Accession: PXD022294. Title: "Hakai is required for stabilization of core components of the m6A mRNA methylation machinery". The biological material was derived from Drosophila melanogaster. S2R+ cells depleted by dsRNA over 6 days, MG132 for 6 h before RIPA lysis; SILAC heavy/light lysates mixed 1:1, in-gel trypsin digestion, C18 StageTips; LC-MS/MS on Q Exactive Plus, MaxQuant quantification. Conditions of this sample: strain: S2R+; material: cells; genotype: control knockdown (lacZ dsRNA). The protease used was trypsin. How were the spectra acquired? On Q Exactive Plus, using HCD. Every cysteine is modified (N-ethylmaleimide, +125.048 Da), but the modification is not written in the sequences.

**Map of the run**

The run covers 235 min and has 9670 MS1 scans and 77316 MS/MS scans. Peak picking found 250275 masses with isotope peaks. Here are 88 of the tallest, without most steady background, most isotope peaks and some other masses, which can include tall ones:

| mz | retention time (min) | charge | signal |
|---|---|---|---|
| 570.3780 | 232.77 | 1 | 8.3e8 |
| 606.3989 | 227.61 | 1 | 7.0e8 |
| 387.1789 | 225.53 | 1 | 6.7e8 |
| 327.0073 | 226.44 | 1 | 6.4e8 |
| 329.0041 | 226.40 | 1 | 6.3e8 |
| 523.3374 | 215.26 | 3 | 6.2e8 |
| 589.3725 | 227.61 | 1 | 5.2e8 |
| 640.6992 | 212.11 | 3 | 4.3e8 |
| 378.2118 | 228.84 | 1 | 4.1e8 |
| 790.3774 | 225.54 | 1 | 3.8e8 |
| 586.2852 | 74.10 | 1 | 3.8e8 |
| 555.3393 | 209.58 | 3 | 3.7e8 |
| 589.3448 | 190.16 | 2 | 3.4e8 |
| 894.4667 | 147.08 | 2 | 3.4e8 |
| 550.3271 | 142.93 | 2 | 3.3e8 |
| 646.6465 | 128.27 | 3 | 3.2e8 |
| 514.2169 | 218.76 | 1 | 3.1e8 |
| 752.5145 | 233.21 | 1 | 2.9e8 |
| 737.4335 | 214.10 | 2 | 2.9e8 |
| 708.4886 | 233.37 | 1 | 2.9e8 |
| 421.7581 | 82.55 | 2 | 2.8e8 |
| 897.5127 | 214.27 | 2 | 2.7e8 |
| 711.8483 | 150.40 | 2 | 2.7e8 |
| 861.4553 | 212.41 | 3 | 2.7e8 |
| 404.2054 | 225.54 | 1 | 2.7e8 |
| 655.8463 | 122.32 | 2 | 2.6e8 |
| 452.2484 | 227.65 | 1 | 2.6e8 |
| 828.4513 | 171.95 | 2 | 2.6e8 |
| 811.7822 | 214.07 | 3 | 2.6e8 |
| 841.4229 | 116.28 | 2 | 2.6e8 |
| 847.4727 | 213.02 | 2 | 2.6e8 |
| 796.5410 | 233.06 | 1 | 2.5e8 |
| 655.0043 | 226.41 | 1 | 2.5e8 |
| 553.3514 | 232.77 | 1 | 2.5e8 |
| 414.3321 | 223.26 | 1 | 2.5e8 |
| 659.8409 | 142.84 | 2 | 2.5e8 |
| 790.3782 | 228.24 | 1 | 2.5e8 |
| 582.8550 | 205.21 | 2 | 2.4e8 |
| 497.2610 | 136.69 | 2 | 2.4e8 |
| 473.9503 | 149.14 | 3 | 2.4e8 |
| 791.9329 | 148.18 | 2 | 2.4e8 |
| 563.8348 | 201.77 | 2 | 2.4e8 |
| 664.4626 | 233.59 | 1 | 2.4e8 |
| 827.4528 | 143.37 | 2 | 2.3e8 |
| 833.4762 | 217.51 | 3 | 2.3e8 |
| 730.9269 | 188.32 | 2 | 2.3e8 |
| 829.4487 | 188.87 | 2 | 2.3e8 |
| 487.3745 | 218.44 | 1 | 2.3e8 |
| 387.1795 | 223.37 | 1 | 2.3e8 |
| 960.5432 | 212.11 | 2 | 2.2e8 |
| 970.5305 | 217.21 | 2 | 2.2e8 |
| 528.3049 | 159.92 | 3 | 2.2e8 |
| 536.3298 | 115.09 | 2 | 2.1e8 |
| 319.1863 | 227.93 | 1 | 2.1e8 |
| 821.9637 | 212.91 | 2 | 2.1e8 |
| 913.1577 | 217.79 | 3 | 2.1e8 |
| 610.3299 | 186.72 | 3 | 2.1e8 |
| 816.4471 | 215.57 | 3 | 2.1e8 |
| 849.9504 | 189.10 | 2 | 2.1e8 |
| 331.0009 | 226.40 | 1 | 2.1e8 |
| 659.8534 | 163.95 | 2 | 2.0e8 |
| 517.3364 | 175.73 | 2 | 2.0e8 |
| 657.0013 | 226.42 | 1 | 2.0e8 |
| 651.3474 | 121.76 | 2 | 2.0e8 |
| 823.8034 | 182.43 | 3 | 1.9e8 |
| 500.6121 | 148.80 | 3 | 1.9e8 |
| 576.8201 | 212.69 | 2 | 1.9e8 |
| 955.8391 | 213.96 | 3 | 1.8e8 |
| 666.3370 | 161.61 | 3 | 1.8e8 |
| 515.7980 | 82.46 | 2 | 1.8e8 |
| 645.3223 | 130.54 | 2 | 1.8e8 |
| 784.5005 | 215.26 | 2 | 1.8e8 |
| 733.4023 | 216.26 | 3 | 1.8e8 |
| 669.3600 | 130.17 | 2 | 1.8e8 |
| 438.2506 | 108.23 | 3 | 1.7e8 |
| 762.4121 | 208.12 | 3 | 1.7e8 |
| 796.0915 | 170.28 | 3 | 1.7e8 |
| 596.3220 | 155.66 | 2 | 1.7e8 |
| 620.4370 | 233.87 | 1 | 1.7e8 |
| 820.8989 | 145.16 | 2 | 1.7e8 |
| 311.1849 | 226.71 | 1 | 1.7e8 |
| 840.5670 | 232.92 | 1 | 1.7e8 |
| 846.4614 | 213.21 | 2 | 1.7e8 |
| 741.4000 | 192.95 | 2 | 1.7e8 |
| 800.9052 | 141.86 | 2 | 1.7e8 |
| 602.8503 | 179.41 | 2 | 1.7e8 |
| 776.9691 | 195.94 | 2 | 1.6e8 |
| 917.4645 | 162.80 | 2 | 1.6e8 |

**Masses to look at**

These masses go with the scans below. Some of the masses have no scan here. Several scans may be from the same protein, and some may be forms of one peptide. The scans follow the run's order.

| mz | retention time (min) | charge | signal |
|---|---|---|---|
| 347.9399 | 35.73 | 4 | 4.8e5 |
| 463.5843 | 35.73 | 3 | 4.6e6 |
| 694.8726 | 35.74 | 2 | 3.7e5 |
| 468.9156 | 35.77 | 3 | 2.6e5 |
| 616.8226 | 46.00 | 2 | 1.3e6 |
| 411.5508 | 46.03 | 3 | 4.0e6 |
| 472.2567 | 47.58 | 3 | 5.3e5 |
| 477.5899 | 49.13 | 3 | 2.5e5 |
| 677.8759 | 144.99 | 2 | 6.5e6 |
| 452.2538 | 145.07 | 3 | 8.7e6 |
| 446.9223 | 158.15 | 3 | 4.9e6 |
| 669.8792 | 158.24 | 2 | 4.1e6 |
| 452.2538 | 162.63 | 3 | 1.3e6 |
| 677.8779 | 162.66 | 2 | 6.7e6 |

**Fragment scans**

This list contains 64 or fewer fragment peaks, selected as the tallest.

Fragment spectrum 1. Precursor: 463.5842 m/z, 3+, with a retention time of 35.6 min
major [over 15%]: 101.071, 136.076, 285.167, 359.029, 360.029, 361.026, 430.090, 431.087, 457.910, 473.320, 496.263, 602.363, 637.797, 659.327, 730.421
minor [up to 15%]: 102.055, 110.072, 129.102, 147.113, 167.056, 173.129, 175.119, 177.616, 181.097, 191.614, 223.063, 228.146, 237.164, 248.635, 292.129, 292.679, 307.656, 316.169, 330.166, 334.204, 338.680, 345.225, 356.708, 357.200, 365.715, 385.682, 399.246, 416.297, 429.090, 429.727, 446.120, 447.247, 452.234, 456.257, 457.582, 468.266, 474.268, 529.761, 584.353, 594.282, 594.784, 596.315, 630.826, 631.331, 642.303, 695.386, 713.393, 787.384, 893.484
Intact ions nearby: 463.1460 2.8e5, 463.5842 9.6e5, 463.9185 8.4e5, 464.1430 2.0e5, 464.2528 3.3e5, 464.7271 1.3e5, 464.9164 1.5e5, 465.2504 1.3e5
Top hit: RAGPNYQEGLRK
Estimated probability: 0.99
Fragment matches:
| m/z | ion |
|---|---|
| 101.071 | Imm-Q |
| 102.055 | Imm-E |
| 129.102 | y1-18 |
| 136.076 | Imm-Y |
| 147.113 | y1 |
| 191.614 | b4^2+ |
| 228.146 | b2 |
| 237.164 | y4^2+ |
| 248.635 | b5^2+ |
| 285.167 | b3 |
| 292.129 | int. YQ |
| 292.679 | y5-18^2+ |
| 330.166 | b6^2+ |
| 356.708 | y6-18^2+ |
| 357.200 | y6-17^2+ |
| 365.715 | y6^2+ |
| 385.682 | b7-17^2+ |
| 416.297 | y3 |
| 447.247 | y7^2+ |
| 456.257 | int. EGLR |
| 457.582 | prec-18^3+ |
| 457.910 | prec-17^3+ |
| 468.266 | a5 |
| 473.320 | y4 |
| 496.263 | b5 |
| 584.353 | y5-18 |
| 602.363 | y5 |
| 631.331 | a6 |
| 642.303 | b6-17 |
| 659.327 | b6 |
| 713.393 | y6-17 |
| 730.421 | y6 |
| 787.384 | b7 |
| 893.484 | y7 |

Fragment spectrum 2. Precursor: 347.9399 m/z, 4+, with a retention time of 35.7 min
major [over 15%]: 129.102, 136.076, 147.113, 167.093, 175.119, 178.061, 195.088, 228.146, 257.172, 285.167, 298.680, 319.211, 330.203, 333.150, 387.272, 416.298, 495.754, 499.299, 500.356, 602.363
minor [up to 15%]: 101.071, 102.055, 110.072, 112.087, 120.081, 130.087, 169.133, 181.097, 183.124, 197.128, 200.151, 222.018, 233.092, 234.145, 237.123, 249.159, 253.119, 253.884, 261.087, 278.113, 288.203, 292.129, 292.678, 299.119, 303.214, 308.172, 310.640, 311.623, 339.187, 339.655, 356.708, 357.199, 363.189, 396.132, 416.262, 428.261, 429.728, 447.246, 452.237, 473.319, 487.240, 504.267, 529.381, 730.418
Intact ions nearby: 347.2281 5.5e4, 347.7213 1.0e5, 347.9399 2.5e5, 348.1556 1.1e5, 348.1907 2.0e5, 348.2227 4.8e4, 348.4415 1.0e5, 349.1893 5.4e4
The same neutral mass as scan 1, at another charge and at about the same time. Recurring here: that scan's b2, b3, y1, y3, y4, y5, y6 and y7^2+.
Top hit: RAGPNYQEGLRK
Estimated probability: 0.99
Fragment matches:
| m/z | ion |
|---|---|
| 101.071 | Imm-Q |
| 102.055 | Imm-E |
| 112.087 | Imm-R-17 |
| 129.102 | y1-18 |
| 130.087 | y1-17 |
| 136.076 | Imm-Y |
| 147.113 | y1 |
| 200.151 | a2 |
| 228.146 | b2 |
| 257.172 | a3 |
| 285.167 | b3 |
| 292.678 | y5-18^2+ |
| 303.214 | y2 |
| 356.708 | y6-18^2+ |
| 357.199 | y6-17^2+ |
| 416.298 | y3 |
| 447.246 | y7^2+ |
| 473.319 | y4 |
| 495.754 | y8-17^2+ |
| 504.267 | y8^2+ |
| 602.363 | y5 |
| 730.418 | y6 |

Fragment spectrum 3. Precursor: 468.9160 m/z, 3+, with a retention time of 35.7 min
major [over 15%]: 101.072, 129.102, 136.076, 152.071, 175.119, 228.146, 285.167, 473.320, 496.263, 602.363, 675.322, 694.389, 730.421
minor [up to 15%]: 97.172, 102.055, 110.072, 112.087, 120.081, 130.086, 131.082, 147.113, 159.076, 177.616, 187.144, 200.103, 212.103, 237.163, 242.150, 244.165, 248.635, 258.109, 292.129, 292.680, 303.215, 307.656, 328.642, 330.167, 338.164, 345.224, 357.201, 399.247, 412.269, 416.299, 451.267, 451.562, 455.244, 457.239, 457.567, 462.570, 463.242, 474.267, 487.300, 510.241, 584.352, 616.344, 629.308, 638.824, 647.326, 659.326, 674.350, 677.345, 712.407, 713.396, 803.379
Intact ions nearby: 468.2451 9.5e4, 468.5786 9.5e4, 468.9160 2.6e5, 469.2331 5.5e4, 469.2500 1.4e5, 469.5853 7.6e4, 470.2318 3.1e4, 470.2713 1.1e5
Top hit: no peptide assigned

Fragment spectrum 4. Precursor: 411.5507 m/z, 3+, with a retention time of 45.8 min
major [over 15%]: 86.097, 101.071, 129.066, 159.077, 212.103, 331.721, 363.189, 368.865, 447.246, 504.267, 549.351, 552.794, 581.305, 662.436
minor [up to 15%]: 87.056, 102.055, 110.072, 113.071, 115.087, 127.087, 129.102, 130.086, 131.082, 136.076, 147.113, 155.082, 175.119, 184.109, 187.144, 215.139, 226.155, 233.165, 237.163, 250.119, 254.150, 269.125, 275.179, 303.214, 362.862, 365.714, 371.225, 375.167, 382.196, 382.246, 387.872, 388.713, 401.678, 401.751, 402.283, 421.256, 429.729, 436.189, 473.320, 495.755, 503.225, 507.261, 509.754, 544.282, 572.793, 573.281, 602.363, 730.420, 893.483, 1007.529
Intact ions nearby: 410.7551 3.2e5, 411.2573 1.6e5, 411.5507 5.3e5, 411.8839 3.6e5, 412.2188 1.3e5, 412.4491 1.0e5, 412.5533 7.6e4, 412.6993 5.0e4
Against scan 2, the neutral mass is about 156.10 Da lighter. Recurring here: that scan's y1, y2, y4, y5, y6, y7^2+ and y8^2+. Moved by the same mass: that scan's b3 to 129.066 (b2 here).
Top hit: AGPNYQEGLRK
Estimated probability: 0.99
Fragment matches:
| m/z | ion |
|---|---|
| 86.097 | Imm-L/I |
| 87.056 | Imm-N |
| 101.071 | a2 |
| 102.055 | Imm-E |
| 127.087 | int. GP-28 |
| 129.066 | b2 |
| 129.102 | y1-18 |
| 130.086 | y1-17 |
| 136.076 | Imm-Y |
| 147.113 | y1 |
| 155.082 | int. GP |
| 184.109 | int. PN-28 |
| 212.103 | int. PN |
| 237.163 | y4^2+ |
| 269.125 | int. GPN |
| 303.214 | y2 |
| 365.714 | y6^2+ |
| 368.865 | y9^3+ |
| 375.167 | int. PNY |
| 387.872 | y10^3+ |
| 447.246 | y7^2+ |
| 473.320 | y4 |
| 495.755 | y8-17^2+ |
| 503.225 | b5 |
| 504.267 | y8^2+ |
| 544.282 | y9-17^2+ |
| 552.794 | y9^2+ |
| 572.793 | y10-17^2+ |
| 581.305 | y10^2+ |
| 602.363 | y5 |
| 730.420 | y6 |
| 893.483 | y7 |
| 1007.529 | y8 |

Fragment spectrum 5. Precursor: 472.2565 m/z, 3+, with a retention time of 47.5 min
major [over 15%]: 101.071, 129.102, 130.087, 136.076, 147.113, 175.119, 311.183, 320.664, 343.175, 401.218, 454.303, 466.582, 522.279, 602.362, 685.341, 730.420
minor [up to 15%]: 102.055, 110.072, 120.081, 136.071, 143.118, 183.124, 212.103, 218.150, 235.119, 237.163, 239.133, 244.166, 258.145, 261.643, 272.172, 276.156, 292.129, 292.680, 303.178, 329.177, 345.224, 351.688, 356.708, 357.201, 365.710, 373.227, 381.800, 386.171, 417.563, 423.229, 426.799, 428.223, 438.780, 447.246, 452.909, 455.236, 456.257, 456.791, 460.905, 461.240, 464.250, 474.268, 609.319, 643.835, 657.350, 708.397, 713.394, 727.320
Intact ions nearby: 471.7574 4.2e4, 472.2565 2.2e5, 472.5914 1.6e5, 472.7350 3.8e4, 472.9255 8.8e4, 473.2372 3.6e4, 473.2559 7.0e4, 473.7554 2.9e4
Relative to scan 1, this peptide measures about 26.02 Da heavier. The peaks in common include scan 1's y1, y4^2+, y5, y6, y6^2+ and y7^2+. Moved by the same mass, divided by the ion's charge: scan 1's b3 to 311.183, b5 to 522.279, b5^2+ to 261.643, b6 to 685.341, b6^2+ to 343.175.
Top hit: [+26.0157]-RAGPNYQEGLRK
Estimated probability: 0.85
Fragment matches:
| m/z | ion |
|---|---|
| 101.071 | Imm-Q |
| 102.055 | Imm-E |
| 129.102 | y1-18 |
| 130.087 | y1-17 |
| 136.076 | Imm-Y |
| 147.113 | y1 |
| 183.124 | b1 |
| 212.103 | int. PN |
| 237.163 | y4^2+ |
| 261.643 | b5^2+ |
| 292.129 | int. YQ |
| 292.680 | y5-18^2+ |
| 311.183 | b3 |
| 343.175 | b6^2+ |
| 356.708 | y6-18^2+ |
| 357.201 | y6-17^2+ |
| 365.710 | y6^2+ |
| 447.246 | y7^2+ |
| 456.257 | int. EGLR |
| 466.582 | prec-17^3+ |
| 522.279 | b5 |
| 602.362 | y5 |
| 657.350 | a6 |
| 685.341 | b6 |
| 713.394 | y6-17 |
| 730.420 | y6 |

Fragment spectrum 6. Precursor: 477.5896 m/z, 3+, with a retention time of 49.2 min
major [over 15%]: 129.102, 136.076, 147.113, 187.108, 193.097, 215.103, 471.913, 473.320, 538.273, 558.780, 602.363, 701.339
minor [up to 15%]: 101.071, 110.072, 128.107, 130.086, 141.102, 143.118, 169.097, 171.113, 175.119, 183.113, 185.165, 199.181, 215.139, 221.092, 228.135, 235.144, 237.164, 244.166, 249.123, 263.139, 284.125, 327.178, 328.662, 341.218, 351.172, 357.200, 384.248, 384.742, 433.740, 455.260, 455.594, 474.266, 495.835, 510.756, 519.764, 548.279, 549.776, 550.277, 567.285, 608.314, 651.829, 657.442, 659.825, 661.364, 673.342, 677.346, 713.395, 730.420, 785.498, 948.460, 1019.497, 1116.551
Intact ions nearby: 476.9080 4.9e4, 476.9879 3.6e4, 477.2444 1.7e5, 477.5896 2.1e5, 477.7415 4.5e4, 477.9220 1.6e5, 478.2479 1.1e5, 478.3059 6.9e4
Compared with scan 1, this peptide measures about 42.02 Da heavier. Recurring here: scan 1's y1, y4, y4^2+, y5 and y6. Shifted by that mass, divided by the ion's charge: scan 1's b3 to 327.178, b5 to 538.273, b6 to 701.339, b6^2+ to 351.172.
Top hit: [+42.0106]-RAGPNYQEGLRK
Estimated probability: 0.75
Fragment matches:
| m/z | ion |
|---|---|
| 101.071 | Imm-Q |
| 129.102 | y1-18 |
| 130.086 | y1-17 |
| 136.076 | Imm-Y |
| 147.113 | y1 |
| 237.164 | y4^2+ |
| 327.178 | b3 |
| 351.172 | b6^2+ |
| 357.200 | y6-17^2+ |
| 471.913 | prec-17^3+ |
| 473.320 | y4 |
| 538.273 | b5 |
| 602.363 | y5 |
| 608.314 | y11-17^2+ |
| 673.342 | a6 |
| 701.339 | b6 |
| 713.395 | y6-17 |
| 730.420 | y6 |

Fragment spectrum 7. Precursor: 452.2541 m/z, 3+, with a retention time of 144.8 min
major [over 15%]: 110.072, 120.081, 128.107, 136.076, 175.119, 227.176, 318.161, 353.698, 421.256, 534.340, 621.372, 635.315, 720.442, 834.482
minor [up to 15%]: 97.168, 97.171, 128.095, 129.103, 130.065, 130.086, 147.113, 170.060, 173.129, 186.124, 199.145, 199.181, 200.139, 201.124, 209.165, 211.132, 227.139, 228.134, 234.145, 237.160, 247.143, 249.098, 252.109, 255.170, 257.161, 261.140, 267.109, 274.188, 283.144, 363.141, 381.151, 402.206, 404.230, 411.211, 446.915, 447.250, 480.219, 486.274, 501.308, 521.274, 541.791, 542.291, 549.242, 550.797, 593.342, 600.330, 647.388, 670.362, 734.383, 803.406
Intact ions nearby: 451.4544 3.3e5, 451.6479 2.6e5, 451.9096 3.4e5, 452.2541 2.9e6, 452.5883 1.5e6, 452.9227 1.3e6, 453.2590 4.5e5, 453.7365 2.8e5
Top hit: [+42.0106]-LVEHNVSIFVR
Estimated probability: 0.85
Fragment matches:
| m/z | ion |
|---|---|
| 110.072 | Imm-H |
| 120.081 | Imm-F |
| 128.107 | a1 |
| 173.129 | int. SI-28 |
| 175.119 | y1 |
| 201.124 | int. SI |
| 211.132 | y3^2+ |
| 227.176 | a2 |
| 237.160 | b2-18 |
| 247.143 | int. FV |
| 249.098 | int. EH-18 |
| 252.109 | int. HN |
| 255.170 | b2 |
| 257.161 | y2-17 |
| 261.140 | b4^2+ |
| 267.109 | int. EH |
| 274.188 | y2 |
| 318.161 | b5^2+ |
| 363.141 | int. EHN-18 |
| 381.151 | int. EHN |
| 402.206 | b7-18^2+ |
| 404.230 | y3-17 |
| 411.211 | b7^2+ |
| 421.256 | y3 |
| 480.219 | int. VEHN |
| 486.274 | y8^2+ |
| 521.274 | b4 |
| 534.340 | y4 |
| 541.791 | y9-18^2+ |
| 542.291 | y9-18^2+ isotope |
| 550.797 | y9^2+ |
| 600.330 | y10^2+ |
| 621.372 | y5 |
| 635.315 | b5 |
| 720.442 | y6 |
| 734.383 | b6 |
| 803.406 | b7-18 |
| 834.482 | y7 |

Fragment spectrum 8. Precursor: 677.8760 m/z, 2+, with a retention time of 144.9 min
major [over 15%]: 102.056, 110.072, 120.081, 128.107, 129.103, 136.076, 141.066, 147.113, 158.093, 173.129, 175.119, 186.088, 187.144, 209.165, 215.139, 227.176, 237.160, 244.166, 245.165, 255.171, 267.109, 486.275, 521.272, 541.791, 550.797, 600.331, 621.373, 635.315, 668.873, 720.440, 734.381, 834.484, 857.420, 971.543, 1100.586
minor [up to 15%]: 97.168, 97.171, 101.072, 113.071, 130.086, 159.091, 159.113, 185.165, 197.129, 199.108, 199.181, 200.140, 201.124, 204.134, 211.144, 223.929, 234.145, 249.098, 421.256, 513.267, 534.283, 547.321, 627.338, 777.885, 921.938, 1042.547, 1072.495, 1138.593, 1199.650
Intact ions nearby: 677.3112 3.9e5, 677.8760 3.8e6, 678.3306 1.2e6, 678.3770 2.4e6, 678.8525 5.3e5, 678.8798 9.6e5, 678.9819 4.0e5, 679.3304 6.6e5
The same neutral mass as scan 7, in a different charge state and at about the same time. Shared peaks include scan 7's y1, y3, y5, y6, y7, y8^2+, y9^2+ and y10^2+.
Top hit: [+42.0106]-LVEHNVSIFVR
Estimated probability: 0.80
Fragment matches:
| m/z | ion |
|---|---|
| 102.056 | Imm-E |
| 110.072 | Imm-H |
| 120.081 | Imm-F |
| 128.107 | a1 |
| 158.093 | y1-17 |
| 173.129 | int. SI-28 |
| 175.119 | y1 |
| 201.124 | int. SI |
| 227.176 | a2 |
| 237.160 | b2-18 |
| 249.098 | int. EH-18 |
| 255.171 | b2 |
| 267.109 | int. EH |
| 421.256 | y3 |
| 486.275 | y8^2+ |
| 521.272 | b4 |
| 541.791 | y9-18^2+ |
| 550.797 | y9^2+ |
| 600.331 | y10^2+ |
| 621.373 | y5 |
| 635.315 | b5 |
| 668.873 | prec-18^2+ |
| 720.440 | y6 |
| 734.381 | b6 |
| 834.484 | y7 |
| 971.543 | y8 |
| 1100.586 | y9 |
| 1199.650 | y10 |

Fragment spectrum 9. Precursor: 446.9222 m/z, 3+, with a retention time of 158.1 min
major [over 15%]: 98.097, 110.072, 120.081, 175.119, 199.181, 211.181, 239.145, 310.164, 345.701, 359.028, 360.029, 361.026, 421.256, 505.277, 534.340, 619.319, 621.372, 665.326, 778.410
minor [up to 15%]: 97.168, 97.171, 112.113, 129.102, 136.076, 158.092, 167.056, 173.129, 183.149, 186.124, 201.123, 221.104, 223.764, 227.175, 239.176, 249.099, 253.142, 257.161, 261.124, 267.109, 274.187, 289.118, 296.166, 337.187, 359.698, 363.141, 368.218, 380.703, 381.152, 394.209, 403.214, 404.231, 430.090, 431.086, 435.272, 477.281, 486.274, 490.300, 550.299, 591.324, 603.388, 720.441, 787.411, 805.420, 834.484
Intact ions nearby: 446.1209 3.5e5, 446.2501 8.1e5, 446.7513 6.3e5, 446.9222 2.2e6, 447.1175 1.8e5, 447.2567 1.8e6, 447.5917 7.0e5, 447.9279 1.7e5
Compared with scan 7, the neutral mass is about 16.00 Da lighter. Shared peaks include that scan's y1, y2, y3, y4, y5, y6, y7 and y8^2+. Moved by the same mass, divided by the ion's charge: scan 7's b2 to 239.176, b4 to 505.277, b4^2+ to 253.142, b5 to 619.319, b5^2+ to 310.164.
Top hit: [+26.0157]-LVEHNVSIFVR
Estimated probability: 0.85
Fragment matches:
| m/z | ion |
|---|---|
| 110.072 | Imm-H |
| 112.113 | a1 |
| 120.081 | Imm-F |
| 158.092 | y1-17 |
| 173.129 | int. SI-28 |
| 175.119 | y1 |
| 201.123 | int. SI |
| 211.181 | a2 |
| 239.176 | b2 |
| 249.099 | int. EH-18 |
| 253.142 | b4^2+ |
| 257.161 | y2-17 |
| 267.109 | int. EH |
| 274.187 | y2 |
| 310.164 | b5^2+ |
| 359.698 | b6^2+ |
| 363.141 | int. EHN-18 |
| 368.218 | b3 |
| 381.152 | int. EHN |
| 394.209 | b7-18^2+ |
| 403.214 | b7^2+ |
| 404.231 | y3-17 |
| 421.256 | y3 |
| 477.281 | a4 |
| 486.274 | y8^2+ |
| 505.277 | b4 |
| 534.340 | y4 |
| 591.324 | y10-18^2+ |
| 619.319 | b5 |
| 621.372 | y5 |
| 720.441 | y6 |
| 787.411 | b7-18 |
| 805.420 | b7 |
| 834.484 | y7 |

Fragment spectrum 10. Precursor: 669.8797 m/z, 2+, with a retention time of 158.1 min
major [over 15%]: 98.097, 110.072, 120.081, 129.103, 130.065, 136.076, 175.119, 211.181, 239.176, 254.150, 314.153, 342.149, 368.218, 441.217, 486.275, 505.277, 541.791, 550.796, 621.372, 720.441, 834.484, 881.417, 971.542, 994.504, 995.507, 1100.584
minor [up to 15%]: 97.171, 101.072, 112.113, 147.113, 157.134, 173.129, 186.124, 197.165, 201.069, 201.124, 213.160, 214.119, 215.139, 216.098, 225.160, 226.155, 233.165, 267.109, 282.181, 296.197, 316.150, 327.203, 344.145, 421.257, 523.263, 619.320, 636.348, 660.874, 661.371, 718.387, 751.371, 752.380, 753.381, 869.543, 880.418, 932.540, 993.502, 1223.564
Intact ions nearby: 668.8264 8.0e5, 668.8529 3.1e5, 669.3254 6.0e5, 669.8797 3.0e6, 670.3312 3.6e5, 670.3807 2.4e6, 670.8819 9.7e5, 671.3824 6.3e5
The same neutral mass as scan 9, in a different charge state and at about the same time. Shared peaks include that scan's b4, b5, y1, y3, y5, y6, y7 and y8^2+.
Top hit: [+26.0157]-LVEHNVSIFVR
Estimated probability: 0.85
Fragment matches:
| m/z | ion |
|---|---|
| 110.072 | Imm-H |
| 112.113 | a1 |
| 120.081 | Imm-F |
| 173.129 | int. SI-28 |
| 175.119 | y1 |
| 186.124 | int. NV-28 |
| 201.124 | int. SI |
| 211.181 | a2 |
| 214.119 | int. NV |
| 239.176 | b2 |
| 267.109 | int. EH |
| 368.218 | b3 |
| 421.257 | y3 |
| 486.275 | y8^2+ |
| 505.277 | b4 |
| 541.791 | y9-18^2+ |
| 550.796 | y9^2+ |
| 619.320 | b5 |
| 621.372 | y5 |
| 660.874 | prec-18^2+ |
| 661.371 | prec-17^2+ |
| 718.387 | b6 |
| 720.441 | y6 |
| 834.484 | y7 |
| 971.542 | y8 |
| 1100.584 | y9 |

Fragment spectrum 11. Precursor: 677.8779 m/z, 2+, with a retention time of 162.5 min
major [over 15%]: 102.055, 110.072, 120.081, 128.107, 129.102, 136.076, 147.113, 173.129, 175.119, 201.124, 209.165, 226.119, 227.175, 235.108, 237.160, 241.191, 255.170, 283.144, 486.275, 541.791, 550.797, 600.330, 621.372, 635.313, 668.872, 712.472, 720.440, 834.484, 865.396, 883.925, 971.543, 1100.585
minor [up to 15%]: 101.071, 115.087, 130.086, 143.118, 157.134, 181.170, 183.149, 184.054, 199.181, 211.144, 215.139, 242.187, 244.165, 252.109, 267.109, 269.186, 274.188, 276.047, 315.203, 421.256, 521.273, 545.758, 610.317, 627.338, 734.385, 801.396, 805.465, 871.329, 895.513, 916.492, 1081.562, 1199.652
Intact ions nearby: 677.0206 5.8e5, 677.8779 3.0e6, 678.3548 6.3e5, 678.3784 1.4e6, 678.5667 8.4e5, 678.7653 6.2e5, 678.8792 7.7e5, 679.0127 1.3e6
Same neutral mass as scan 7, in a different charge state, but 18 min later. Recurring here: scan 7's y2, y3, y5, y6, y7, y8^2+, y9^2+ and y10^2+.
Top hit: [+42.0106]-LVEHNVSIFVR
Estimated probability: 0.85
Fragment matches:
| m/z | ion |
|---|---|
| 102.055 | Imm-E |
| 110.072 | Imm-H |
| 120.081 | Imm-F |
| 128.107 | a1 |
| 173.129 | int. SI-28 |
| 175.119 | y1 |
| 201.124 | int. SI |
| 227.175 | a2 |
| 237.160 | b2-18 |
| 252.109 | int. HN |
| 255.170 | b2 |
| 267.109 | int. EH |
| 274.188 | y2 |
| 421.256 | y3 |
| 486.275 | y8^2+ |
| 521.273 | b4 |
| 541.791 | y9-18^2+ |
| 550.797 | y9^2+ |
| 600.330 | y10^2+ |
| 621.372 | y5 |
| 635.313 | b5 |
| 668.872 | prec-18^2+ |
| 720.440 | y6 |
| 734.385 | b6 |
| 834.484 | y7 |
| 916.492 | b8-18 |
| 971.543 | y8 |
| 1081.562 | b9 |
| 1100.585 | y9 |
| 1199.652 | y10 |

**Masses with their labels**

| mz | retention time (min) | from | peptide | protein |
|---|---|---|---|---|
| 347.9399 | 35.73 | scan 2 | RAGPNYQEGLRK | Acly |
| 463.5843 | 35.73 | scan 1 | RAGPNYQEGLRK | Acly |
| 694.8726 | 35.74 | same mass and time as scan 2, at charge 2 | RAGPNYQEGLRK | Acly |
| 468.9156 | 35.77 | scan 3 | unlabelled | - |
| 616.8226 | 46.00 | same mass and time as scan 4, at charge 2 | AGPNYQEGLRK | Acly |
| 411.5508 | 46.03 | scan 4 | AGPNYQEGLRK | Acly |
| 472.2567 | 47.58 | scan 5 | [+26.0157]-RAGPNYQEGLRK | Acly |
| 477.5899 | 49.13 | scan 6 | [+42.0106]-RAGPNYQEGLRK (uncertain) | Acly, if the peptide is right |
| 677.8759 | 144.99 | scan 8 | [+42.0106]-LVEHNVSIFVR (uncertain) | Acly, if the peptide is right |
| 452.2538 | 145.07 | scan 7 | [+42.0106]-LVEHNVSIFVR | Acly |
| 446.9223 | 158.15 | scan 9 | [+26.0157]-LVEHNVSIFVR | Acly |
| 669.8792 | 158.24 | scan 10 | [+26.0157]-LVEHNVSIFVR | Acly |
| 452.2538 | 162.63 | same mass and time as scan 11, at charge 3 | [+42.0106]-LVEHNVSIFVR | Acly |
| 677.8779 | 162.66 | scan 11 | [+42.0106]-LVEHNVSIFVR | Acly |

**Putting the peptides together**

- Scans 1, 2, 4, 5, 7, 9, 10 and 11: 3 peptides of ATP-citrate synthase (Acly, Q7KN85). These scans cover residues 370-392 of its 1112 residues. Scans 6 and 8 may belong here too.